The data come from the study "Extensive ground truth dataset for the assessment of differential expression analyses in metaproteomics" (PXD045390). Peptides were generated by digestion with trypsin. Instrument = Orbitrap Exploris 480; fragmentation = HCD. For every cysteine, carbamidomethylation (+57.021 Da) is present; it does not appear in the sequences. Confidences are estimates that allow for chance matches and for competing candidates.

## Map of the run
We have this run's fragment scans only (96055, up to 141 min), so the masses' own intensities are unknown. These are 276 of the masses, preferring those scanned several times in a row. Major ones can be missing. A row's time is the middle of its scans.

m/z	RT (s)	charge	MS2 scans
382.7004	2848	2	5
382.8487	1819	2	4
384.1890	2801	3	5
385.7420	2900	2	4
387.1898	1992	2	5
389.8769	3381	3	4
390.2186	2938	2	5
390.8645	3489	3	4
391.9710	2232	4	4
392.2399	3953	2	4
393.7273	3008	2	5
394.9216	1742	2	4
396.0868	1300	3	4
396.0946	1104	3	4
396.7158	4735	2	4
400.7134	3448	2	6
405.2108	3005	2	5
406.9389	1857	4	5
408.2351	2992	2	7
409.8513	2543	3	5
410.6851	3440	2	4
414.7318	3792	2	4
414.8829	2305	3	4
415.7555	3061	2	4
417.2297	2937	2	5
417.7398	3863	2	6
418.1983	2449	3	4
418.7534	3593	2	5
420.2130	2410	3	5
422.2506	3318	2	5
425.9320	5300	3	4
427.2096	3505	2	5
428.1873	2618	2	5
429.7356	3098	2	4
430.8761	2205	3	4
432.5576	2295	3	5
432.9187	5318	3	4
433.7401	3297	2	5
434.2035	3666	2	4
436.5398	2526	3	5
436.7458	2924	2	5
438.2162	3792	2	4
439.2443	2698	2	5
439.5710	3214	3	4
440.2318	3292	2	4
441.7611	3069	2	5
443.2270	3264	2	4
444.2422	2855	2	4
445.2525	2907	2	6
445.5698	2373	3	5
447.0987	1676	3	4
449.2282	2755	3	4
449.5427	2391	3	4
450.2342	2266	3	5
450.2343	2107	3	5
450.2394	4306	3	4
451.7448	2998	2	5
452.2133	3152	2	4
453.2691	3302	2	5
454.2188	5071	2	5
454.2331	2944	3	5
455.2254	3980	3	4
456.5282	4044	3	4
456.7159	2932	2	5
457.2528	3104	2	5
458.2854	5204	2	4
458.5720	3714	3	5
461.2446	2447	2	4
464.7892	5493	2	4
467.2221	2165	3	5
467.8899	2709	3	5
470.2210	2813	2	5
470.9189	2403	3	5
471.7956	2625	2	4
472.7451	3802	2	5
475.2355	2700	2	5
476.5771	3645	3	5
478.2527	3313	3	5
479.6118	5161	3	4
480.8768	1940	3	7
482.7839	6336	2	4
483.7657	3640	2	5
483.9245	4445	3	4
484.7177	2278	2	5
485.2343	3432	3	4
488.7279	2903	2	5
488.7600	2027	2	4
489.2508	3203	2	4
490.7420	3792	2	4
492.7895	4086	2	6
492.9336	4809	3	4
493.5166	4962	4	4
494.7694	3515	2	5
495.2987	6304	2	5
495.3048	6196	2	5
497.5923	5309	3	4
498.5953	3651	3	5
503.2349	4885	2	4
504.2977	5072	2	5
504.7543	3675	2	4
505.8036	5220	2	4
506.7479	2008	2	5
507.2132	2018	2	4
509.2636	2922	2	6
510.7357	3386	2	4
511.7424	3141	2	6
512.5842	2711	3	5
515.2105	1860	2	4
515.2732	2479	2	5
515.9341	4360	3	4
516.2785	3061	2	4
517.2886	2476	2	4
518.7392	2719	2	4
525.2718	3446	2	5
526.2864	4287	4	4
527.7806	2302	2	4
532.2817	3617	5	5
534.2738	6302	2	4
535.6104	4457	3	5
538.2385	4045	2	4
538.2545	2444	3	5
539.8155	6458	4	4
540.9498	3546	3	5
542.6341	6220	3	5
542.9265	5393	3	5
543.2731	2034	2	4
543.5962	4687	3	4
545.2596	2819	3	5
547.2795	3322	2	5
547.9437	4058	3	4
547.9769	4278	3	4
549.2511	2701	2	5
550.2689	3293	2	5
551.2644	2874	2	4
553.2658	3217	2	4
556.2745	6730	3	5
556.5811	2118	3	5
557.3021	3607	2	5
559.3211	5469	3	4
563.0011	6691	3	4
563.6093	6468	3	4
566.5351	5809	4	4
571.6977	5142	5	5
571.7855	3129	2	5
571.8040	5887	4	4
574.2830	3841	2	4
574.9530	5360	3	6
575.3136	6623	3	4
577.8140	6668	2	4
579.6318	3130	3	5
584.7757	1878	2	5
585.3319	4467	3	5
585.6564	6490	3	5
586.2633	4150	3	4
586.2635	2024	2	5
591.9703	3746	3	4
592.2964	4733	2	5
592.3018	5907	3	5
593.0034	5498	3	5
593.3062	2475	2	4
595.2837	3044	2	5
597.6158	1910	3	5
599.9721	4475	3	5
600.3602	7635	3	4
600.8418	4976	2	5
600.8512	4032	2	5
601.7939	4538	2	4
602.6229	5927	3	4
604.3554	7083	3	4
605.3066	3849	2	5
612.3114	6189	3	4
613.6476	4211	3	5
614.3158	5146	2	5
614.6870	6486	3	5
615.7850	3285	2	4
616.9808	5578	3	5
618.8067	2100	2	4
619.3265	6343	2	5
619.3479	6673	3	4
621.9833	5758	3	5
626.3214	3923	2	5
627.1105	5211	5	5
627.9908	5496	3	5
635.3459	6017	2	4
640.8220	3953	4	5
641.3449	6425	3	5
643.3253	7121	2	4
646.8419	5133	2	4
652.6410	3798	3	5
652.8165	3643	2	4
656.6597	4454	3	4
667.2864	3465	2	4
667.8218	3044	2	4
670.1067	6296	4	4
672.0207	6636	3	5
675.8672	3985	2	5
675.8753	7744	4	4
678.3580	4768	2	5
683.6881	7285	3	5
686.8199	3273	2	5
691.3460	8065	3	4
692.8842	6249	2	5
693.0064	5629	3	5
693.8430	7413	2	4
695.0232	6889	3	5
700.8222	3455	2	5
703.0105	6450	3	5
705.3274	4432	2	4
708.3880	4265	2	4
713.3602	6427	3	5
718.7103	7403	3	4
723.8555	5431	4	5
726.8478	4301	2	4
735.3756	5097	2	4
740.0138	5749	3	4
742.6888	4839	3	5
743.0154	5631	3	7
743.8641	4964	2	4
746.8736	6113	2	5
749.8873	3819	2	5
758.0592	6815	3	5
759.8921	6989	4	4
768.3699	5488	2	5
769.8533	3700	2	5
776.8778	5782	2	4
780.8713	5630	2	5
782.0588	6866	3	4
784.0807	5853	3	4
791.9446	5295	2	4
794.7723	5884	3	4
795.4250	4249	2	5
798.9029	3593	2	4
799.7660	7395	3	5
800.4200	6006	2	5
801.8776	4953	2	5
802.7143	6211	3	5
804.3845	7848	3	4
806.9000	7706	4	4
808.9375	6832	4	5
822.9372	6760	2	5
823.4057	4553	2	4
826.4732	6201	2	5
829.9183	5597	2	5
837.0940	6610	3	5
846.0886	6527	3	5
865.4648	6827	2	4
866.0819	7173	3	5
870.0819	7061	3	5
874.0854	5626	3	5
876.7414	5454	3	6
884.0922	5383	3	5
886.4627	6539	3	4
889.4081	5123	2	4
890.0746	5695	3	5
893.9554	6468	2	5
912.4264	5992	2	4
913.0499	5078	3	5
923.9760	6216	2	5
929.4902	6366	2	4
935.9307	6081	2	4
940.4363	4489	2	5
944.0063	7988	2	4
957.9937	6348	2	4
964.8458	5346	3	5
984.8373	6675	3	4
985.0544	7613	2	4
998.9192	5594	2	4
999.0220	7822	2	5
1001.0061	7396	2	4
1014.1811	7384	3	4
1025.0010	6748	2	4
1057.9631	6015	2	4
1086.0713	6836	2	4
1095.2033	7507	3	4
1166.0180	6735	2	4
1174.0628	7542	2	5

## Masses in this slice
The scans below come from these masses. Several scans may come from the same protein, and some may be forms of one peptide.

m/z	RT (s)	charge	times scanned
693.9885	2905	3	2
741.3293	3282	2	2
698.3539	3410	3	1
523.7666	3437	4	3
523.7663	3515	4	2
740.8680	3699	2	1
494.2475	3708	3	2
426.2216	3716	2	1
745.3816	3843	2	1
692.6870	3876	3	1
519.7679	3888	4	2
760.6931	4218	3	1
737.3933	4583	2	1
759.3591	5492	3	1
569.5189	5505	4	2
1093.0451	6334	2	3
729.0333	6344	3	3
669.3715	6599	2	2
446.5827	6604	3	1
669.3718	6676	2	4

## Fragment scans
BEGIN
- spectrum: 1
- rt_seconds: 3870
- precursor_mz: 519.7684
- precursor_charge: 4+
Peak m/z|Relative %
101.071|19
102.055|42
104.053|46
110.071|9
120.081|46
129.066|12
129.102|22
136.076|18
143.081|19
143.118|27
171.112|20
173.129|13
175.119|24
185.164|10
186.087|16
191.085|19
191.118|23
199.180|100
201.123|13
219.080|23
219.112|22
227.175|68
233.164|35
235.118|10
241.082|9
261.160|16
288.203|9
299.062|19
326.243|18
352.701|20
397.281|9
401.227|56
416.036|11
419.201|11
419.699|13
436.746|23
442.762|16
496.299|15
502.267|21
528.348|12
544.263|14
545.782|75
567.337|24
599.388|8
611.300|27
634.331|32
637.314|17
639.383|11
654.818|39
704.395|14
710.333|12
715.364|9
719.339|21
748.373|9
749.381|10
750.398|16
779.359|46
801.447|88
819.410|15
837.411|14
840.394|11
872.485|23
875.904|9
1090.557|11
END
Peaks accounted for: 175.119 = y1 +R, 288.203 = y2 +L, 496.299 = y4 +AH, 567.337 = y5 +A, 704.395 = y6 +H, 352.701 = y6²⁺, 801.447 = y7 +P, 401.227 = y7²⁺, 872.485 = y8 +A, 436.746 = y8²⁺, 502.267 = y9²⁺ +M, 1090.557 = y10 +S, 545.782 = y10²⁺, 611.300 = y11²⁺ +M, 654.818 = y12²⁺ +S, 719.339 = y13²⁺ +E, 840.394 = y16²⁺ +GGQ, 875.904 = y17²⁺ +A, 227.175 = b2 +II, 326.243 = b3 +V, 397.281 = b4 +A, 639.383 = b7 +GGQ, 710.333 = y13-H2O²⁺, 199.180 = a2, 129.066 = AG internal, 143.081 = AA internal, 143.118 = VA-CO internal, 171.112 = VA internal, 186.087 = GQ internal, 191.085 = SM-CO internal, 219.080 = SM internal, 235.118 = PH internal, 101.071 = immonium Q, 102.055 = immonium E, 104.053 = immonium M, 110.071 = immonium H
Possible identities:
- IIVAGGQESMSMAPHAAHLR - 99%
From: Beta-ketothiolase (phaA, Q1MAD4, Rhizobium johnstonii)

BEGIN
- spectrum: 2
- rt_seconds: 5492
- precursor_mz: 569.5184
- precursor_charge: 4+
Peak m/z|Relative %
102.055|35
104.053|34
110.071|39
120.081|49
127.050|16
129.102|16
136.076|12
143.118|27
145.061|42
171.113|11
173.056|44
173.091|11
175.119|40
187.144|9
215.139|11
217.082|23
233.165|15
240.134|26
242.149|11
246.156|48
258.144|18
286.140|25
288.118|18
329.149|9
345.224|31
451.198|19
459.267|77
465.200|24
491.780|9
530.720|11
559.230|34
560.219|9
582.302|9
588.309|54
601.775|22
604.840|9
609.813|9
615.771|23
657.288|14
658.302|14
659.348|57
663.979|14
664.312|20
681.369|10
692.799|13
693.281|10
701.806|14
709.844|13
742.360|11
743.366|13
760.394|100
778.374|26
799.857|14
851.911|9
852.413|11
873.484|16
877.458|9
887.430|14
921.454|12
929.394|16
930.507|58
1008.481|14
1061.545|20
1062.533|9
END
Peaks accounted for: 175.119 = y1 +R, 246.156 = y2 +A, 345.224 = y3 +V, 459.267 = y4 +N, 588.309 = y5 +E, 659.348 = y6 +A, 760.394 = y7 +T, 873.484 = y8 +I, 930.507 = y9 +G, 1061.545 = y10 +M, 709.844 = y13²⁺ +GYH, 778.374 = y14²⁺ +H, 851.911 = y15²⁺ +F, 887.430 = y16²⁺ +A, 663.979 = y18³⁺ +TD, 173.056 = b2 +DG, 286.140 = b3 +L, 743.366 = y7-NH3, 692.799 = b13-H2O²⁺, 799.857 = b15-H2O²⁺, 145.061 = a2, 258.144 = a3, 143.118 = GL-CO internal, 171.113 = GL internal, 173.091 = TA internal, 187.144 = LT-CO internal, 215.139 = LT internal, 217.082 = TD internal, 288.118 = TDA internal, 102.055 = immonium E, 104.053 = immonium M, 110.071 = immonium H, 120.081 = immonium F, 136.076 = immonium Y, 664.312 = y18³⁺ M+1, 852.413 = y15²⁺ M+1
Possible identities:
- DGLTDAFHGYHMGITAENVAR - 99%
From: Beta-ketothiolase (phaA, Q1MAD4, Rhizobium johnstonii)

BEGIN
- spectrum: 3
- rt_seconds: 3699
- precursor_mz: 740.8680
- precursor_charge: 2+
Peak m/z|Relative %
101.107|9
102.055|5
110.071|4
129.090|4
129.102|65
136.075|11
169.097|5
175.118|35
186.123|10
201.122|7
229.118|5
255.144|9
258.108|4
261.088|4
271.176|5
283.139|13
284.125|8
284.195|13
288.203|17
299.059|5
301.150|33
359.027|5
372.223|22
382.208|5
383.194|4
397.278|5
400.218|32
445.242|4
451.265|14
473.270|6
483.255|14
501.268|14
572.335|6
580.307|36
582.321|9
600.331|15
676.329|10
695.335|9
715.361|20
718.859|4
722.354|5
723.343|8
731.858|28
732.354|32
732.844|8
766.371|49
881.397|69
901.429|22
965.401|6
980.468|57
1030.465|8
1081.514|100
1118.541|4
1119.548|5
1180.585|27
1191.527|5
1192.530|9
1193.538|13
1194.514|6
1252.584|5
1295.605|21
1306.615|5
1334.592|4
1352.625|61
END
Peaks accounted for: 175.118 = y1 +R, 288.203 = y2 +I, 451.265 = y3 +Y, 580.307 = y4 +E, 695.335 = y5 +D, 766.371 = y6 +A, 881.397 = y7 +D, 980.468 = y8 +V, 1081.514 = y9 +T, 1180.585 = y10 +V, 1295.605 = y11 +D, 1352.625 = y12 +G, 186.123 = b2 +KG, 301.150 = b3 +D, 400.218 = b4 +V, 501.268 = b5 +T, 600.331 = b6 +V, 715.361 = b7 +D, 901.429 = b9 +AD, 1030.465 = b10 +E, 1193.538 = b11 +Y, 1306.615 = b12 +I, 271.176 = y2-NH3, 169.097 = b2-NH3, 283.139 = b3-H2O, 284.125 = b3-NH3, 382.208 = b4-H2O, 383.194 = b4-NH3, 483.255 = b5-H2O, 582.321 = b6-H2O, 101.107 = a1, 372.223 = a4, 473.270 = a5, 572.335 = a6, 731.858 = p-H2O²⁺, 732.354 = p-NH3²⁺, 201.122 = VT internal, 102.055 = immonium E, 136.075 = immonium Y
Possible identities:
- KGDVTVDADEYIR - 99%
From: Beta-ketothiolase (phaA, Q1MAD4, Rhizobium johnstonii)

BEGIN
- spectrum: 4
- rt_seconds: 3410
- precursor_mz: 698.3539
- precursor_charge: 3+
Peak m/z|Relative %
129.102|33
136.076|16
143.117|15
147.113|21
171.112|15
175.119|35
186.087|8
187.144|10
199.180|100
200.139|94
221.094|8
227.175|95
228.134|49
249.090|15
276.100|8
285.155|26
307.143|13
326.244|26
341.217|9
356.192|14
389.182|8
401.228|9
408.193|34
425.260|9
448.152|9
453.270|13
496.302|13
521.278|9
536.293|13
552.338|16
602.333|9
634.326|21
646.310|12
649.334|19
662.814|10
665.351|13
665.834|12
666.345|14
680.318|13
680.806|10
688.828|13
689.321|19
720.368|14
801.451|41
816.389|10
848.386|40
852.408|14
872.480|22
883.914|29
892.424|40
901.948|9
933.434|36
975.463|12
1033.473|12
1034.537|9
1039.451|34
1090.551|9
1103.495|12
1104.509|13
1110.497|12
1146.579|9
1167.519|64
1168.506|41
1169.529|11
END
Peaks accounted for: 175.119 = y1 +R, 425.260 = y3 +HL, 496.302 = y4 +A, 801.451 = y7 +PHA, 401.228 = y7²⁺, 872.480 = y8 +A, 1090.551 = y10 +SM, 662.814 = y12²⁺ +SM[+15.9949], 848.386 = y16²⁺, 883.914 = y17²⁺ +A, 933.434 = y18²⁺ +V, 227.175 = b2 +II, 326.244 = b3 +V, 816.389 = y16-CH4SO²⁺, 199.180 = a2, 186.087 = AGG internal, 228.134 = VAG internal, 285.155 = VAGG internal, 341.217 = IVAG internal
Possible identities:
- IIVAGGQESM[+15.9949]SMAPHAAHLR picked at isotope +1 - 90%
- IIVAGGQESMSM[+15.9949]APHAAHLR picked at isotope +1 - 5%
Positional isomers that this scan does not fully resolve.
From: Beta-ketothiolase (phaA, Q1MAD4, Rhizobium johnstonii)

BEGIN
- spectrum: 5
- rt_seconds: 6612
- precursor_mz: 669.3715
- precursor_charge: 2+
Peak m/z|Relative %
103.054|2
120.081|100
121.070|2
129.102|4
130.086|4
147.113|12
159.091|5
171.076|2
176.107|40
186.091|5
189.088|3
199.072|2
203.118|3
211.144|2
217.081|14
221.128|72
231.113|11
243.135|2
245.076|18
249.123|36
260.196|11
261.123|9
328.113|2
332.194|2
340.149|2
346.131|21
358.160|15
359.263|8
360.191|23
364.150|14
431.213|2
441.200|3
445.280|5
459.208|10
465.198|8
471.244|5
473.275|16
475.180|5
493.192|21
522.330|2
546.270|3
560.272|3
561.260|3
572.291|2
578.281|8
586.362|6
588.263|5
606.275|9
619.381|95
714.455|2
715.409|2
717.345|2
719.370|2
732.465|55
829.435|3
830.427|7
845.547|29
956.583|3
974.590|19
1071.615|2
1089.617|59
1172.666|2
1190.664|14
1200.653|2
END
Peaks accounted for: 147.113 = y1 +K, 260.196 = y2 +I, 359.263 = y3 +V, 522.330 = y4 +Y, 619.381 = y5 +P, 732.465 = y6 +I, 845.547 = y7 +I, 974.590 = y8 +E, 1089.617 = y9 +D, 1190.664 = y10 +T, 249.123 = b2 +FT, 364.150 = b3 +D, 493.192 = b4 +E, 606.275 = b5 +I, 129.102 = y1-H2O, 130.086 = y1-NH3, 956.583 = y8-H2O, 1071.615 = y9-H2O, 231.113 = b2-H2O, 475.180 = b4-H2O, 588.263 = b5-H2O, 221.128 = a2, 465.198 = a4, 578.281 = a5, 189.088 = TD-CO internal, 199.072 = TD-H2O internal, 211.144 = IP internal, 217.081 = TD internal, 243.135 = EI internal, 245.076 = DE internal, 261.123 = PY internal, 340.149 = DEI-H2O internal, 358.160 = DEI internal, 360.191 = PYV internal, 459.208 = TDEI internal, 471.244 = DEII internal, 473.275 = IPYV internal, 120.081 = immonium F
Possible identities:
- FTDEIIPYVIK - 99%
From: Beta-ketothiolase (phaA, Q1MAD4, Rhizobium johnstonii)

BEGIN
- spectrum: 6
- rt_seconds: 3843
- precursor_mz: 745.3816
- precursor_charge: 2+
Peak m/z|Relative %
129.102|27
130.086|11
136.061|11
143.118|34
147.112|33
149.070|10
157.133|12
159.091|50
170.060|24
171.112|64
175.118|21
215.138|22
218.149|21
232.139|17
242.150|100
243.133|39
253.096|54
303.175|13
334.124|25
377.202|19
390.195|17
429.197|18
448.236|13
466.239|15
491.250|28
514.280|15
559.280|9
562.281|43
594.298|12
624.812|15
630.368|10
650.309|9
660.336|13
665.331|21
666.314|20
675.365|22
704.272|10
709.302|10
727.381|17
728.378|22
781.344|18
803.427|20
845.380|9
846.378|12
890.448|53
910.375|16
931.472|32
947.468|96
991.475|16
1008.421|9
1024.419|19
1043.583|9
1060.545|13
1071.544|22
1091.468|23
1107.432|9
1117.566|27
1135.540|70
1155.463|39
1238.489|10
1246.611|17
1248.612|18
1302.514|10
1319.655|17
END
Peaks accounted for: 147.112 = y1 +K, 218.149 = y2 +A, 390.195 = y4 +GD, 491.250 = y5 +T, 562.281 = y6 +A, 675.365 = y7 +I, 803.427 = y8 +Q, 931.472 = y9 +Q, 466.239 = y9²⁺, 1135.540 = y11 +GM[+15.9949], 1248.612 = y12 +L, 624.812 = y12²⁺, 1319.655 = y13 +A, 660.336 = y13²⁺, 171.112 = b2 +AV, 242.150 = b3 +A, 559.280 = b6 +LGM[+15.9949], 129.102 = y1-H2O, 130.086 = y1-NH3, 1071.544 = y11-CH4SO, 143.118 = a2
Possible identities:
- AVALGM[+15.9949]QQIATGDAK - 90%
From: Beta-ketothiolase (phaA, Q1MAD4, Rhizobium johnstonii)
Looks chimeric with: IEEGLGPQAQYAGR (2+, m/z 744.88): 175.118 = y1, 232.139 = y2, 243.133 = b2, 303.175 = y3, 429.197 = b4, 594.298 = y5, 665.331 = y6, 890.448 = y8, 947.468 = y9, 1060.545 = y10, 1117.566 = y11, 1246.611 = y12

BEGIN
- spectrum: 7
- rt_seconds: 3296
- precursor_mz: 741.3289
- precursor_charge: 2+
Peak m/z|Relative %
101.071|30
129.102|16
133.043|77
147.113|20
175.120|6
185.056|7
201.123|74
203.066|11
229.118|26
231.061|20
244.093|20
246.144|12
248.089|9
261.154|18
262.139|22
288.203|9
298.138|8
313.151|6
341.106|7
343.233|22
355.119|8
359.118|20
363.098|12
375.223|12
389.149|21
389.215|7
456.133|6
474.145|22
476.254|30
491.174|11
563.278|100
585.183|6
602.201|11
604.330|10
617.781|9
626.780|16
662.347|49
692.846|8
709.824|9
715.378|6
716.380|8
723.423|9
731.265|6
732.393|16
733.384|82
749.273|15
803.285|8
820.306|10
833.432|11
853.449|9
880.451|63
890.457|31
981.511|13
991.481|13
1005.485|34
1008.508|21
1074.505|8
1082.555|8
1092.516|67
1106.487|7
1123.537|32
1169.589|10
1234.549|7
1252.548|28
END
Peaks accounted for: 147.113 = y1 +K, 261.154 = y2 +N, 389.215 = y3 +Q, 563.278 = y5 +SS, 662.347 = y6 +V, 733.384 = y7 +A, 880.451 = y8 +F, 1008.508 = y9 +Q, 1123.537 = y10 +D, 231.061 = b2 +DD, 359.118 = b3 +Q, 474.145 = b4 +D, 602.201 = b5 +Q, 749.273 = b6 +F, 820.306 = b7 +A, 129.102 = y1-H2O, 715.378 = y7-H2O, 991.481 = y9-NH3, 617.781 = y11-NH3²⁺, 341.106 = b3-H2O, 456.133 = b4-H2O, 585.183 = b5-NH3, 731.265 = b6-H2O, 803.285 = b7-NH3, 203.066 = a2, 244.093 = DQ internal, 101.071 = immonium Q
Possible identities:
- DDQDQFAVSSQNK - 99%
From: Beta-ketothiolase (phaA, Q1MAD4, Rhizobium johnstonii)
Looks chimeric with: DLCSDGTQQTLDK (2+, m/z 740.84): 229.118 = b2, 262.139 = y2, 375.223 = y3, 389.149 = b3, 604.330 = y5, 833.432 = y7, 890.457 = y8, 1005.485 = y9, 1092.516 = y10, 1252.548 = y11

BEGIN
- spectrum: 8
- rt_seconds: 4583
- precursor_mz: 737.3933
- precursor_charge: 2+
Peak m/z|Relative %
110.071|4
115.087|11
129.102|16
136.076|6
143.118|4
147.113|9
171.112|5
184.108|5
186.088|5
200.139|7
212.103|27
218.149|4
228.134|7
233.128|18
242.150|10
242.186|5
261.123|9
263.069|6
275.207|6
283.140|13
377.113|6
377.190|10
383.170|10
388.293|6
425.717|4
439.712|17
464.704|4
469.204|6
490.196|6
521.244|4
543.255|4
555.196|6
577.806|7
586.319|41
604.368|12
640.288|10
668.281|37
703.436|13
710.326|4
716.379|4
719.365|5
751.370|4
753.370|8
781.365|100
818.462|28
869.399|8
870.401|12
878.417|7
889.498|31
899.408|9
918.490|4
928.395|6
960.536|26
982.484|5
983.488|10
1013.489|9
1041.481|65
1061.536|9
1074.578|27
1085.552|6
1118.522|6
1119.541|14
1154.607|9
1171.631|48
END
Relative to scan 6, this peptide measures about 15.98 Da lighter. The peaks in common include scan 6's b2, b3, y1 and y2. Moved by the same mass: that scan's y11 to 1119.541.
Peaks accounted for: 147.113 = y1 +K, 218.149 = y2 +A, 1119.541 = y11, 171.112 = b2 +AV, 242.150 = b3 +A, 129.102 = y1-H2O, 200.139 = y2-H2O, 143.118 = a2
Possible identities:
- AVALGMQQIATGDAK - 90%
From: Beta-ketothiolase (phaA, Q1MAD4, Rhizobium johnstonii)
Looks chimeric with: AGECHLIPYPNAADVSELKK (3+, m/z 738.04): 275.207 = y2, 388.293 = y3, 555.196 = b5, 604.368 = y5, 668.281 = b6, 703.436 = y6, 781.365 = b7, 818.462 = y7, 878.417 = b8, 889.498 = y8, 960.536 = y9, 1041.481 = b9, 1074.578 = y10, 1171.631 = y11

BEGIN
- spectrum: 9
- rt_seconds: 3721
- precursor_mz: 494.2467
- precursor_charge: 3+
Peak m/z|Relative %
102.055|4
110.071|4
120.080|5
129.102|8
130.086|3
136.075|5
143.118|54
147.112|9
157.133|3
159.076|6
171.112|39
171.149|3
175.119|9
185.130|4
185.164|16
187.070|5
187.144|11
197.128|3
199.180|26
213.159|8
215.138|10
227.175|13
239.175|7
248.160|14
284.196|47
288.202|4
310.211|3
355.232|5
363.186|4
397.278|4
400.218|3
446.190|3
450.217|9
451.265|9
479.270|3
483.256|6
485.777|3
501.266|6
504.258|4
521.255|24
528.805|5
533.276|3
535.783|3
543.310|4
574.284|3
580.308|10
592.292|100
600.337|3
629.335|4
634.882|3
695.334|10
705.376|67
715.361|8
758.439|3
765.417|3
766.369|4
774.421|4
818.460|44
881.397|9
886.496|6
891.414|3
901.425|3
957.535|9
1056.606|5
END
Same neutral mass as scan 3, at another charge and at about the same time. Shared peaks include that scan's b9, y1, y2, y3, y4, y5, y6 and y7.
Peaks accounted for: 175.119 = y1 +R, 288.202 = y2 +I, 451.265 = y3 +Y, 580.308 = y4 +E, 695.334 = y5 +D, 766.369 = y6 +A, 881.397 = y7 +D, 400.218 = b4, 501.266 = b5 +T, 600.337 = b6 +V, 715.361 = b7 +D, 901.425 = b9 +AD, 483.256 = b5-H2O, 102.055 = immonium E, 136.075 = immonium Y
Possible identities:
- KGDVTVDADEYIR - 90%
From: Beta-ketothiolase (phaA, Q1MAD4, Rhizobium johnstonii)
Looks chimeric with: GILIAASDTK (2+, m/z 494.79): 147.112 = y1, 171.112 = b2, 248.160 = y2, 284.196 = b3, 363.186 = y3, 397.278 = b4, 450.217 = y4, 521.255 = y5, 592.292 = y6, 705.376 = y7, 818.460 = y8

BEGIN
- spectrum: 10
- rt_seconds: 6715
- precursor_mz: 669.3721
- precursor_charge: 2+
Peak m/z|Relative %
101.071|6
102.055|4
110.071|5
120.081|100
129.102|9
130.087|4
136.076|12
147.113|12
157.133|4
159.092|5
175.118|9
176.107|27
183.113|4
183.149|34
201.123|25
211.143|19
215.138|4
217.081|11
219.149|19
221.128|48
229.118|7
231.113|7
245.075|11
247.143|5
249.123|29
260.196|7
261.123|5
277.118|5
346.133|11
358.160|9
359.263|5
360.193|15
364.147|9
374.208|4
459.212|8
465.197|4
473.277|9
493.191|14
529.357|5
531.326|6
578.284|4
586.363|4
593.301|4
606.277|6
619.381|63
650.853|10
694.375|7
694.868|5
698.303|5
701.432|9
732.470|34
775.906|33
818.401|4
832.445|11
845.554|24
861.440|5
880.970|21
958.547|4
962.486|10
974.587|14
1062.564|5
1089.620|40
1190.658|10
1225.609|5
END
Same precursor as scan 5, but 2 min later. Shared peaks include that scan's y2, y3, y5, y6, y7, y8, y9 and y10.
Peaks accounted for: 147.113 = y1 +K, 260.196 = y2 +I, 359.263 = y3 +V, 619.381 = y5 +PY, 732.470 = y6 +I, 845.554 = y7 +I, 974.587 = y8 +E, 1089.620 = y9 +D, 1190.658 = y10 +T, 249.123 = b2 +FT, 364.147 = b3 +D, 493.191 = b4 +E, 606.277 = b5 +I, 129.102 = y1-H2O, 130.087 = y1-NH3, 231.113 = b2-H2O, 346.133 = b3-H2O, 221.128 = a2, 465.197 = a4, 578.284 = a5, 183.149 = IP-CO internal, 211.143 = IP internal, 217.081 = TD internal, 245.075 = DE internal, 261.123 = PY internal, 358.160 = DEI internal, 360.193 = PYV internal, 374.208 = IPY internal, 473.277 = IPYV internal, 102.055 = immonium E, 120.081 = immonium F, 136.076 = immonium Y
Possible identities:
- FTDEIIPYVIK - 99%
From: Beta-ketothiolase (phaA, Q1MAD4, Rhizobium johnstonii)

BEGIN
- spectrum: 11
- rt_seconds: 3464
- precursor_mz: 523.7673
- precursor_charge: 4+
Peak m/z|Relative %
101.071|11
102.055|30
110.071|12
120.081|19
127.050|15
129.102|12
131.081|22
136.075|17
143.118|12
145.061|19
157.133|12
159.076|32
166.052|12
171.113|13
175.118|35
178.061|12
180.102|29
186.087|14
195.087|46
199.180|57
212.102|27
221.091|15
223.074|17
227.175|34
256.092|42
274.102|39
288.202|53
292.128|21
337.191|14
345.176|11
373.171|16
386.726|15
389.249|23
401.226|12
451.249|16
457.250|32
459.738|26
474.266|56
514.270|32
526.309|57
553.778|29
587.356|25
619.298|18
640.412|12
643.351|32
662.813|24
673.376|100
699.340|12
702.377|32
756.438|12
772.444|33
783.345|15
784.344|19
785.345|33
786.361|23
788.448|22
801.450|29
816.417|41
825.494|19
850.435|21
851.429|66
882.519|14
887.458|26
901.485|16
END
Against scan 1, the neutral mass is about 16.00 Da heavier. The peaks in common include that scan's b2, y1, y2, y7 and y7²⁺. Shifted by that mass, divided by the ion's charge: that scan's y10²⁺ to 553.778, y11²⁺ to 619.298, y12²⁺ to 662.813.
Peaks accounted for: 175.118 = y1 +R, 288.202 = y2 +L, 801.450 = y7, 401.226 = y7²⁺, 553.778 = y10²⁺ +SM[+15.9949]A, 619.298 = y11²⁺ +M, 662.813 = y12²⁺ +S, 227.175 = b2 +II, 199.180 = a2, 101.071 = immonium Q, 102.055 = immonium E, 110.071 = immonium H
Possible identities:
- IIVAGGQESMSM[+15.9949]APHAAHLR - 85%
From: Beta-ketothiolase (phaA, Q1MAD4, Rhizobium johnstonii)
Looks chimeric with: ASANDIADLR (2+, m/z 523.27): 159.076 = b2, 474.266 = y4, 702.377 = y6, 816.417 = y7, 887.458 = y8

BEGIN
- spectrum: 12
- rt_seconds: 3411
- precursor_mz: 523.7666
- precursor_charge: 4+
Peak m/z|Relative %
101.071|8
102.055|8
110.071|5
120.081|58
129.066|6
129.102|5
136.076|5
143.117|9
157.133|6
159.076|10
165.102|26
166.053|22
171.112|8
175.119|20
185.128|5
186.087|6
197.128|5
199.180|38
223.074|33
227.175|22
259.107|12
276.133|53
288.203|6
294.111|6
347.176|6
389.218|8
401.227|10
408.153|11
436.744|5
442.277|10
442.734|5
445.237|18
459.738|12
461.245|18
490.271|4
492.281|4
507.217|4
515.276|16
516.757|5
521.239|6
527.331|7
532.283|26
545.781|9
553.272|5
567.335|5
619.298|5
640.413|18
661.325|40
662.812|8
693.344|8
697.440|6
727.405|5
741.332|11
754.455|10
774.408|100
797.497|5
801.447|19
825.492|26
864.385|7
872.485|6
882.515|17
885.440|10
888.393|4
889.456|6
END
The same precursor as scan 11. A modification may sit on another residue here, which would move the fragments between the two sites. The peaks in common include that scan's b2, y1, y2, y7, y7²⁺, y11²⁺ and y12²⁺.
Peaks accounted for: 175.119 = y1 +R, 288.203 = y2 +L, 567.335 = y5 +AAH, 801.447 = y7 +PH, 401.227 = y7²⁺, 872.485 = y8 +A, 436.744 = y8²⁺, 545.781 = y10²⁺ +SM, 619.298 = y11²⁺ +M[+15.9949], 662.812 = y12²⁺ +S, 227.175 = b2 +II, 199.180 = a2, 101.071 = immonium Q, 102.055 = immonium E, 110.071 = immonium H
Possible identities:
- IIVAGGQESM[+15.9949]SMAPHAAHLR - 80%
- IIVAGGQESMSM[+15.9949]APHAAHLR - 5%
Positional isomers that this scan does not fully resolve.
From: Beta-ketothiolase (phaA, Q1MAD4, Rhizobium johnstonii)
Looks chimeric with: RAVTVLGGAGM[+15.9949] (2+, m/z 524.29): 166.053 = y1, 223.074 = y2, 294.111 = y3, 408.153 = y5, 521.239 = y6, 527.331 = b5, 640.413 = b6, 754.455 = b8, 825.492 = b9, 882.515 = b10

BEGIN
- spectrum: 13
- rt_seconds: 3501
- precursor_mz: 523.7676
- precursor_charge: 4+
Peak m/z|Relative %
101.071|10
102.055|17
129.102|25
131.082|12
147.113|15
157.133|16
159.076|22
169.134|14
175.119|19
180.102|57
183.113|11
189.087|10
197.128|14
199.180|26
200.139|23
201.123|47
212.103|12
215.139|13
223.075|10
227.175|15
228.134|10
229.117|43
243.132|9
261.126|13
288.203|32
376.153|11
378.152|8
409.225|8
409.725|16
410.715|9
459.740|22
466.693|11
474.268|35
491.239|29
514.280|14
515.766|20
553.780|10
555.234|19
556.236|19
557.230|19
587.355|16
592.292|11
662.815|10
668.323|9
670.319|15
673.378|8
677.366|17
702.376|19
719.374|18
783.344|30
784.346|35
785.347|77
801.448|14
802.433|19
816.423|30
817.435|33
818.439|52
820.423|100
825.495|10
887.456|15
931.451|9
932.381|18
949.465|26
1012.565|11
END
The same precursor as scan 11. The peaks in common include scan 11's b2, y1, y2, y7, y10²⁺ and y12²⁺.
Peaks accounted for: 175.119 = y1 +R, 288.203 = y2 +L, 801.448 = y7, 553.780 = y10²⁺ +SM[+15.9949]A, 662.815 = y12²⁺ +SM, 227.175 = b2 +II, 199.180 = a2, 101.071 = immonium Q, 102.055 = immonium E
Possible identities:
- IIVAGGQESMSM[+15.9949]APHAAHLR - 85%
From: Beta-ketothiolase (phaA, Q1MAD4, Rhizobium johnstonii)
Looks chimeric with: ASANDIADLR (2+, m/z 523.27): 159.076 = b2, 474.268 = y4, 587.355 = y5, 702.376 = y6, 816.423 = y7, 887.456 = y8

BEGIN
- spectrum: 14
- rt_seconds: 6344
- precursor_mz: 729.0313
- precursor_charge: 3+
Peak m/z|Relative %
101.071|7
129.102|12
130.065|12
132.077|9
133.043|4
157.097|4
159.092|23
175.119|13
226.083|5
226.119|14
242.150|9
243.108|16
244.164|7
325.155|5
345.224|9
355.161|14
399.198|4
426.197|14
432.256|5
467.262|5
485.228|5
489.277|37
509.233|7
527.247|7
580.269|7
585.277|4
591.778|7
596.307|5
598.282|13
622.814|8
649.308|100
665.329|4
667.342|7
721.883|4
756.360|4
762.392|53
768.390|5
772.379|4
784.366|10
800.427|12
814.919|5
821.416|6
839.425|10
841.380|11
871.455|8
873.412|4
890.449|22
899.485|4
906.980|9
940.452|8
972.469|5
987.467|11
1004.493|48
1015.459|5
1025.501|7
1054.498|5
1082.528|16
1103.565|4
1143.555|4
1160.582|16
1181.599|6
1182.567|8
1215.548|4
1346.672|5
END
Peaks accounted for: 175.119 = y1 +R, 345.224 = y3 +GL, 432.256 = y4 +S, 489.277 = y5 +G, 649.308 = y6 +C, 325.155 = y6²⁺, 762.392 = y7 +L, 890.449 = y8 +Q, 1004.493 = y9 +N, 1103.565 = y10 +V, 1160.582 = y11 +G, 1346.672 = y12 +W, 972.469 = y18²⁺, 242.150 = b3 +AGI, 467.262 = b5 +PQ, 596.307 = b6 +E, 667.342 = b7 +A, 768.390 = b8 +T, 839.425 = b9 +A, 1025.501 = b10 +W, 1082.528 = b11 +G, 1181.599 = b12 +V, 987.467 = y9-NH3, 1143.555 = y11-NH3, 665.329 = y12-NH3²⁺, 821.416 = b9-H2O, 101.071 = a2, 129.102 = GV-CO internal, 157.097 = GV internal, 226.119 = PQ internal, 243.108 = NQ internal, 355.161 = PQE internal, 399.198 = GVNQ internal, 426.197 = PQEA internal, 527.247 = PQEAT internal, 598.282 = PQEATA internal, 133.043 = immonium C(cam), 159.092 = immonium W
Possible identities:
- AGIPQEATAWGVNQLCGSGLR - 99%
From: Beta-ketothiolase (phaA, Q1MAD4, Rhizobium johnstonii)

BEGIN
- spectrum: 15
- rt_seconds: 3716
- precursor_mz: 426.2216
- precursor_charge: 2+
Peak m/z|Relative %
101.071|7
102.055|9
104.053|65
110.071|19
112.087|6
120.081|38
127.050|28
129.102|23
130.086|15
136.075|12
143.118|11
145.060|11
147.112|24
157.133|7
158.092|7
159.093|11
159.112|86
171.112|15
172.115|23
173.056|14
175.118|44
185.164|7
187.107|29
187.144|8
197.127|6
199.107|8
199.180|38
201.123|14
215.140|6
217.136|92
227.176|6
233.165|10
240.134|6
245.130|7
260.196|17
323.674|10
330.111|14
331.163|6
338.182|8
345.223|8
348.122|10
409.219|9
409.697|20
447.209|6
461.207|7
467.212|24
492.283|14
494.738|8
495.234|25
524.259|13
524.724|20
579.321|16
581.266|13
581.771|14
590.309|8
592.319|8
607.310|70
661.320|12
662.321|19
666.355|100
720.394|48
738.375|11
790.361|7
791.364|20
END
Peaks accounted for: 147.112 = y1 +K, 260.196 = y2 +I, 492.283 = y4 +TM, 607.310 = y5 +D, 720.394 = y6 +I, 245.130 = b2 +MI, 461.207 = b4 +DT, 129.102 = y1-H2O, 130.086 = y1-NH3, 217.136 = a2, 330.111 = DTM-H2O internal, 348.122 = DTM internal, 104.053 = immonium M
Possible identities:
- MIDTMIK - 99%
From: Beta-ketothiolase (phaA, Q1MAD4, Rhizobium johnstonii)

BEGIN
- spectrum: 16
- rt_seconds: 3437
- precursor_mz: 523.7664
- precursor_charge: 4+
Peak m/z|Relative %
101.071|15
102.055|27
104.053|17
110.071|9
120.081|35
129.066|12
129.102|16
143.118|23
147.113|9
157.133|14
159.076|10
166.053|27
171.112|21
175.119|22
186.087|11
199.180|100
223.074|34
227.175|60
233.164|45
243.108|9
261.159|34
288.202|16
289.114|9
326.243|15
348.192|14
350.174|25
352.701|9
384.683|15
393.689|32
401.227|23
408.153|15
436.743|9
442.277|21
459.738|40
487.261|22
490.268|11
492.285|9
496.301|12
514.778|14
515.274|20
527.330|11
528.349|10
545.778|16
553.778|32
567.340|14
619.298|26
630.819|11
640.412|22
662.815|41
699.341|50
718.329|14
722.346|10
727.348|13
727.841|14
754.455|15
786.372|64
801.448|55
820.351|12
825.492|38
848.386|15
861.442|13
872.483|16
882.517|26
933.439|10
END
The same precursor as scan 11 and at about the same time. Recurring here: scan 11's b2, y1, y2, y7, y7²⁺, y10²⁺, y11²⁺ and y12²⁺.
Peaks accounted for: 175.119 = y1 +R, 288.202 = y2 +L, 496.301 = y4 +AH, 567.340 = y5 +A, 352.701 = y6²⁺ +H, 801.448 = y7 +P, 401.227 = y7²⁺, 872.483 = y8 +A, 436.743 = y8²⁺, 553.778 = y10²⁺ +SM[+15.9949], 619.298 = y11²⁺ +M, 662.815 = y12²⁺ +S, 848.386 = y16²⁺, 933.439 = y18²⁺ +VA, 227.175 = b2 +II, 326.243 = b3 +V, 630.819 = y12-CH4SO²⁺, 718.329 = y13-H2O²⁺, 199.180 = a2, 186.087 = AGG internal, 243.108 = GGQ internal, 101.071 = immonium Q, 102.055 = immonium E, 104.053 = immonium M, 110.071 = immonium H
Possible identities:
- IIVAGGQESMSM[+15.9949]APHAAHLR - 70%
- IIVAGGQESM[+15.9949]SMAPHAAHLR - 30%
Positional isomers that this scan does not fully resolve.
From: Beta-ketothiolase (phaA, Q1MAD4, Rhizobium johnstonii)
Looks chimeric with: RAVTVLGGAGM[+15.9949] (2+, m/z 524.29): 166.053 = y1, 223.074 = y2, 408.153 = y5, 527.330 = b5, 640.412 = b6, 754.455 = b8, 825.492 = b9, 882.517 = b10

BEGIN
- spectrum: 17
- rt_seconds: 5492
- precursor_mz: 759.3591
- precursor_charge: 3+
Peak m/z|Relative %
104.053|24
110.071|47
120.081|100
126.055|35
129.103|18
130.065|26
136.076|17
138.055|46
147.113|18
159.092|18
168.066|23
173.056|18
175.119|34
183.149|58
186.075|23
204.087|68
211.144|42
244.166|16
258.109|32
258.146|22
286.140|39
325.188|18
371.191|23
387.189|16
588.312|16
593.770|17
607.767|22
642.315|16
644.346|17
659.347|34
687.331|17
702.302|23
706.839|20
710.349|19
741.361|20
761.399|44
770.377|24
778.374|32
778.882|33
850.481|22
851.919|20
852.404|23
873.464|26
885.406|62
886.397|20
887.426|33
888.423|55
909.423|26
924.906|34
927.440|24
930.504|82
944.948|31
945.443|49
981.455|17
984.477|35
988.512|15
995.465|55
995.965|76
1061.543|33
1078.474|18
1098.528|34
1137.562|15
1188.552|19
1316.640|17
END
Peaks accounted for: 175.119 = y1 +R, 588.312 = y5, 659.347 = y6 +A, 930.504 = y9 +GIT, 1061.543 = y10 +M, 778.374 = y14²⁺, 851.919 = y15²⁺ +F, 887.426 = y16²⁺ +A, 944.948 = y17²⁺ +D, 995.465 = y18²⁺ +T, 173.056 = b2 +DG, 286.140 = b3 +L, 387.189 = b4 +T, 607.767 = b11²⁺, 642.315 = y6-NH3, 702.302 = b7-H2O, 258.146 = a3, 104.053 = immonium M, 110.071 = immonium H, 120.081 = immonium F, 136.076 = immonium Y, 778.882 = y14²⁺ M+1, 945.443 = y17²⁺ M+1, 995.965 = y18²⁺ M+1
Possible identities:
- DGLTDAFHGYHMGITAENVAR picked at isotope +1 - 99%
From: Beta-ketothiolase (phaA, Q1MAD4, Rhizobium johnstonii)

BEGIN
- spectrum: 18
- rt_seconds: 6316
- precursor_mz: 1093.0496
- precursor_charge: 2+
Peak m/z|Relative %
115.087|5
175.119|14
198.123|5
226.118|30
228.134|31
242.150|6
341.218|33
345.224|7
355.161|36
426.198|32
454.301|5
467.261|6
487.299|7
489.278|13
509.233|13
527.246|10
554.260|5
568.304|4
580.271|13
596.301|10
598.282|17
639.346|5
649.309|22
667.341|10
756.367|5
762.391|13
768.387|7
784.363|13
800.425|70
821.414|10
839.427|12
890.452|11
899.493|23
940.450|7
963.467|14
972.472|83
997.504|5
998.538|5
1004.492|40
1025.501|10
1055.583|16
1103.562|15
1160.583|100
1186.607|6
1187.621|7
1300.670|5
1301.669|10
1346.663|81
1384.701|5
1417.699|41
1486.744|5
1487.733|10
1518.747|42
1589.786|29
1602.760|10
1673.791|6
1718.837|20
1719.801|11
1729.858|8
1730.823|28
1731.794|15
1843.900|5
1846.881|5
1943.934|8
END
Same neutral mass as scan 14, in a different charge state and at about the same time. Shared peaks include that scan's y6, y7, y8, y9, y10, y11, y12 and y18²⁺.
Peaks accounted for: 175.119 = y1 +R, 345.224 = y3 +GL, 489.278 = y5 +GS, 649.309 = y6 +C, 762.391 = y7 +L, 890.452 = y8 +Q, 1004.492 = y9 +N, 1103.562 = y10 +V, 1160.583 = y11 +G, 1346.663 = y12 +W, 1417.699 = y13 +A, 1518.747 = y14 +T, 1589.786 = y15 +A, 1718.837 = y16 +E, 1846.881 = y17 +Q, 1943.934 = y18 +P, 972.472 = y18²⁺, 242.150 = b3 +AGI, 467.261 = b5 +PQ, 596.301 = b6 +E, 667.341 = b7 +A, 768.387 = b8 +T, 839.427 = b9 +A, 1025.501 = b10 +W, 963.467 = y18-H2O²⁺, 821.414 = b9-H2O, 568.304 = a6, 639.346 = a7, 997.504 = a10, 198.123 = PQ-CO internal, 226.118 = PQ internal, 355.161 = PQE internal, 426.198 = PQEA internal, 527.246 = PQEAT internal, 598.282 = PQEATA internal
Possible identities:
- AGIPQEATAWGVNQLCGSGLR - 99%
From: Beta-ketothiolase (phaA, Q1MAD4, Rhizobium johnstonii)
Looks chimeric with: VQLIGADGENMGVVPTDQALR (2+, m/z 1092.06): 228.134 = b2, 341.218 = b3, 454.301 = b4, 487.299 = y4, 800.425 = y7, 899.493 = y8, 1055.583 = y10, 1300.670 = y12

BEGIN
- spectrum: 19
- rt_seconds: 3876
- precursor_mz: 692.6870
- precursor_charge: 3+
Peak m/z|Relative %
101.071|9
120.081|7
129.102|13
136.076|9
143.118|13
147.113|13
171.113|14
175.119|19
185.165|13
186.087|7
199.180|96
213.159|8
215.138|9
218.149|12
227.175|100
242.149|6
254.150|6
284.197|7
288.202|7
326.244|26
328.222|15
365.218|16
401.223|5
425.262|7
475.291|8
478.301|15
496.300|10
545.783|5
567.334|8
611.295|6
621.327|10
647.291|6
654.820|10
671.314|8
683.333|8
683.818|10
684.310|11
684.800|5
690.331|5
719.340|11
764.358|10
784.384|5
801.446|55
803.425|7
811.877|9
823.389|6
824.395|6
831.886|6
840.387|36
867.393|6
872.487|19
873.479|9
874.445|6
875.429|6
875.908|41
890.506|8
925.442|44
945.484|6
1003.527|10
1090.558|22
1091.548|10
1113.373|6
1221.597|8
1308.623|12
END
The same neutral mass as scan 1, in a different charge state and at about the same time. Shared peaks include that scan's y8, y10, y10²⁺, y11²⁺, y12²⁺, y13²⁺, y16²⁺ and y17²⁺.
Peaks accounted for: 175.119 = y1 +R, 288.202 = y2 +L, 425.262 = y3 +H, 496.300 = y4 +A, 567.334 = y5 +A, 801.446 = y7 +PH, 401.223 = y7²⁺, 872.487 = y8 +A, 1003.527 = y9 +M, 1090.558 = y10 +S, 545.783 = y10²⁺, 1221.597 = y11 +M, 611.295 = y11²⁺, 1308.623 = y12 +S, 654.820 = y12²⁺, 719.340 = y13²⁺ +E, 811.877 = y15²⁺ +GQ, 840.387 = y16²⁺ +G, 875.908 = y17²⁺ +A, 925.442 = y18²⁺ +V, 227.175 = b2 +II, 326.244 = b3 +V, 831.886 = y16-NH3²⁺, 867.393 = y17-NH3²⁺, 199.180 = a2, 143.118 = VA-CO internal, 171.113 = VA internal, 185.165 = IV-CO internal, 186.087 = GQ internal, 213.159 = IV internal, 284.197 = IVA internal, 101.071 = immonium Q
Possible identities:
- IIVAGGQESMSMAPHAAHLR - 99%
From: Beta-ketothiolase (phaA, Q1MAD4, Rhizobium johnstonii)

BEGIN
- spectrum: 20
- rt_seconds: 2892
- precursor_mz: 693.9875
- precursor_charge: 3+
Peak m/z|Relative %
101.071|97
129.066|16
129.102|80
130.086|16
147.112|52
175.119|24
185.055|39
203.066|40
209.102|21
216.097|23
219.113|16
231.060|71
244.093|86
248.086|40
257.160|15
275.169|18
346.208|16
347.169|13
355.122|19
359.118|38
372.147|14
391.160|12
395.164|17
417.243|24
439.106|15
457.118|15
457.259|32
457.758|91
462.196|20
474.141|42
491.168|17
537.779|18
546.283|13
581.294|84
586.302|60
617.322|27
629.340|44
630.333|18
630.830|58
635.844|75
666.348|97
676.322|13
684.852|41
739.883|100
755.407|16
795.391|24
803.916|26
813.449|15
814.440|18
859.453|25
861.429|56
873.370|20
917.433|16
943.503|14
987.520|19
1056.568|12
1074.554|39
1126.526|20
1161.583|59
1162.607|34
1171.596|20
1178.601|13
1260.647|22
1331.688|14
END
Relative to scan 7, this peptide measures about 598.30 Da heavier. The peaks in common include that scan's b2, b3, b4 and y1. Moved by the same mass: scan 7's y2 to 859.453 (y8 here), y3 to 987.520 (y9 here), y5 to 1161.583 (y11 here), y6 to 1260.647 (y12 here), y7 to 1331.688 (y13 here).
Peaks accounted for: 147.112 = y1 +K, 275.169 = y2 +Q, 346.208 = y3 +A, 417.243 = y4 +A, 546.283 = y5 +E, 617.322 = y6 +A, 859.453 = y8 +NK, 987.520 = y9 +Q, 1074.554 = y10 +S, 537.779 = y10²⁺, 1161.583 = y11 +S, 581.294 = y11²⁺, 1260.647 = y12 +V, 630.830 = y12²⁺, 1331.688 = y13 +A, 666.348 = y13²⁺, 739.883 = y14²⁺ +F, 803.916 = y15²⁺ +Q, 861.429 = y16²⁺ +D, 231.060 = b2 +DD, 359.118 = b3 +Q, 474.141 = b4 +D, 129.102 = y1-H2O, 130.086 = y1-NH3, 257.160 = y2-H2O, 795.391 = y15-NH3²⁺, 457.118 = b4-NH3, 203.066 = a2, 216.097 = SQ internal, 219.113 = FA internal, 244.093 = DQ internal, 347.169 = QFA internal, 372.147 = QDQ internal, 391.160 = DQF internal, 462.196 = DQFA internal, 101.071 = immonium Q
Possible identities:
- DDQDQFAVSSQNKAEAAQK - 99%
From: Beta-ketothiolase (phaA, Q1MAD4, Rhizobium johnstonii)

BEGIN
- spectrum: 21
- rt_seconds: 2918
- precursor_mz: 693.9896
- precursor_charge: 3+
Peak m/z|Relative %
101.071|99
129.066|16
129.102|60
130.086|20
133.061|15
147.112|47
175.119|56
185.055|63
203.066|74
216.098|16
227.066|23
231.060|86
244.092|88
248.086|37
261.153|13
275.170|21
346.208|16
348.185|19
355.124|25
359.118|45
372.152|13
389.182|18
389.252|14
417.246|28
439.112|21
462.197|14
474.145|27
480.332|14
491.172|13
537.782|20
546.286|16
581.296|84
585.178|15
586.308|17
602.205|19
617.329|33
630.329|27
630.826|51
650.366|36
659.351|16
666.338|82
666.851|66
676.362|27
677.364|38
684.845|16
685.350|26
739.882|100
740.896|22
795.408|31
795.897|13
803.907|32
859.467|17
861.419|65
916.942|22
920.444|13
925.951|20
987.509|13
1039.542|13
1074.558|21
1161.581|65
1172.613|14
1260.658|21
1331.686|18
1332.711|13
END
The same precursor as scan 20 and at about the same time. Shared peaks include scan 20's y11²⁺, y12, y12²⁺, y13, y13²⁺, y14²⁺, y15²⁺ and y16²⁺.
Peaks accounted for: 147.112 = y1 +K, 275.170 = y2 +Q, 346.208 = y3 +A, 417.246 = y4 +A, 546.286 = y5 +E, 617.329 = y6 +A, 859.467 = y8 +NK, 987.509 = y9 +Q, 1074.558 = y10 +S, 537.782 = y10²⁺, 1161.581 = y11 +S, 581.296 = y11²⁺, 1260.658 = y12 +V, 630.826 = y12²⁺, 1331.686 = y13 +A, 666.338 = y13²⁺, 739.882 = y14²⁺ +F, 803.907 = y15²⁺ +Q, 861.419 = y16²⁺ +D, 231.060 = b2 +DD, 359.118 = b3 +Q, 474.145 = b4 +D, 602.205 = b5 +Q, 129.102 = y1-H2O, 130.086 = y1-NH3, 795.408 = y15-NH3²⁺, 916.942 = y17-NH3²⁺, 585.178 = b5-NH3, 203.066 = a2, 216.098 = SQ internal, 244.092 = DQ internal, 372.152 = QDQ internal, 462.197 = DQFA internal, 101.071 = immonium Q
Possible identities:
- DDQDQFAVSSQNKAEAAQK - 99%
From: Beta-ketothiolase (phaA, Q1MAD4, Rhizobium johnstonii)

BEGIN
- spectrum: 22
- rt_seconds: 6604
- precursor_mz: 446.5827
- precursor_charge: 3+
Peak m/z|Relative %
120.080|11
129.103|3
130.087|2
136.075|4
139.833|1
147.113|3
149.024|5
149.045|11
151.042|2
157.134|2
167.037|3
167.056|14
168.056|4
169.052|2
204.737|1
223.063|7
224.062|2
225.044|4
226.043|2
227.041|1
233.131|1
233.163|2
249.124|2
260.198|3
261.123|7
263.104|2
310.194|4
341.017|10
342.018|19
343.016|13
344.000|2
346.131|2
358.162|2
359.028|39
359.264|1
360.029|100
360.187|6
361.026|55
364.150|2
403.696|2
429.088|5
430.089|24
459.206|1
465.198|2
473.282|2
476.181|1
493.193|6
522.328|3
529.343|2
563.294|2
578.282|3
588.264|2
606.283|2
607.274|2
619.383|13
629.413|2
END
Same neutral mass as scan 5, in a different charge state and at about the same time. Recurring here: that scan's b3, b4, b5, y1, y2, y3, y4 and y5.
Peaks accounted for: 147.113 = y1 +K, 260.198 = y2 +I, 359.264 = y3 +V, 522.328 = y4 +Y, 619.383 = y5 +P, 310.194 = y5²⁺, 249.124 = b2 +FT, 364.150 = b3 +D, 493.193 = b4 +E, 606.283 = b5 +I, 129.103 = y1-H2O, 130.087 = y1-NH3, 588.264 = b5-H2O, 465.198 = a4, 578.282 = a5, 120.080 = immonium F, 136.075 = immonium Y
Possible identities:
- FTDEIIPYVIK - 90%
From: Beta-ketothiolase (phaA, Q1MAD4, Rhizobium johnstonii)

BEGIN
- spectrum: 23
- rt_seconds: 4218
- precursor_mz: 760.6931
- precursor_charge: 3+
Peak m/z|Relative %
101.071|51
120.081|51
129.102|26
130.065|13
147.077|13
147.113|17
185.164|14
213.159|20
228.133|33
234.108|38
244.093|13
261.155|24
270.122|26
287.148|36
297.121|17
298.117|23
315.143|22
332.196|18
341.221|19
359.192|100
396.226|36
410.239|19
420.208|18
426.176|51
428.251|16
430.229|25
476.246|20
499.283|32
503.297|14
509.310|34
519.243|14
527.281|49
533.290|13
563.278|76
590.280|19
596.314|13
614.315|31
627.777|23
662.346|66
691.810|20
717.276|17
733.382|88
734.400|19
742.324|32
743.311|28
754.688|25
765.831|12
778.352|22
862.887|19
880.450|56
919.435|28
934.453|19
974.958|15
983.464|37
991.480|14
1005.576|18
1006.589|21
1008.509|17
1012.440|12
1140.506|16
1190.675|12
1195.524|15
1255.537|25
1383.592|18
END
Relative to scan 7, this peptide measures about 798.41 Da heavier. Recurring here: that scan's y1, y2, y5, y6, y7, y8 and y9.
Peaks accounted for: 147.113 = y1 +K, 261.155 = y2 +N, 476.246 = y4 +SQ, 563.278 = y5 +S, 662.346 = y6 +V, 733.382 = y7 +A, 880.450 = y8 +F, 1008.509 = y9 +Q, 862.887 = y15²⁺, 919.435 = y16²⁺ +L, 983.464 = y17²⁺ +Q, 315.143 = b2 +QW, 129.102 = y1-H2O, 991.480 = y9-NH3, 974.958 = y17-NH3²⁺, 298.117 = b2-NH3, 426.176 = b3-NH3, 1012.440 = b8-NH3, 1140.506 = b9-NH3, 1255.537 = b10-NH3, 627.777 = b10-H2O²⁺, 1383.592 = b11-NH3, 691.810 = b11-H2O²⁺, 765.831 = b12-NH3²⁺, 101.071 = a1, 287.148 = a2, 754.688 = p-H2O³⁺, 244.093 = DQ internal, 120.081 = immonium F
Possible identities:
- QWQLSRDDQDQFAVSSQNK - 99%
From: Beta-ketothiolase (phaA, Q1MAD4, Rhizobium johnstonii)

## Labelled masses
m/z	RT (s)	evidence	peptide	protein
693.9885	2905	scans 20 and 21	DDQDQFAVSSQNKAEAAQK	phaA
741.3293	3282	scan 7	DDQDQFAVSSQNK	phaA
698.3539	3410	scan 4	IIVAGGQESM[+15.9949]SMAPHAAHLR picked at isotope +1 (site uncertain)	phaA
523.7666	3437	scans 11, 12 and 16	IIVAGGQESMSM[+15.9949]APHAAHLR	phaA
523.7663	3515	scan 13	IIVAGGQESMSM[+15.9949]APHAAHLR	phaA
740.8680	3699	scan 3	KGDVTVDADEYIR	phaA
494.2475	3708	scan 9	KGDVTVDADEYIR	phaA
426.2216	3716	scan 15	MIDTMIK	phaA
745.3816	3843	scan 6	AVALGM[+15.9949]QQIATGDAK	phaA
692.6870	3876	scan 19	IIVAGGQESMSMAPHAAHLR	phaA
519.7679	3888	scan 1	IIVAGGQESMSMAPHAAHLR	phaA
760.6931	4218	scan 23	QWQLSRDDQDQFAVSSQNK	phaA
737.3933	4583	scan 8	AVALGMQQIATGDAK	phaA
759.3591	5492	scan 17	DGLTDAFHGYHMGITAENVAR picked at isotope +1	phaA
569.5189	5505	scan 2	DGLTDAFHGYHMGITAENVAR	phaA
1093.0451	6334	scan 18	AGIPQEATAWGVNQLCGSGLR	phaA
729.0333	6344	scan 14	AGIPQEATAWGVNQLCGSGLR	phaA
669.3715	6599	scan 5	FTDEIIPYVIK	phaA
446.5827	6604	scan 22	FTDEIIPYVIK	phaA
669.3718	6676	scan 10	FTDEIIPYVIK	phaA

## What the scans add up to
- Scans 1, 2, 3, 4, 5, 6, 7, 8, 9, 10, 11, 12, 13, 14, 15, 16, 17, 18, 19, 20, 21, 22 and 23: 10 peptides of Beta-ketothiolase (phaA, Q1MAD4, Rhizobium johnstonii). These scans cover residues 75-130, 140-192, 196-206 and 209-221 of its 393 residues.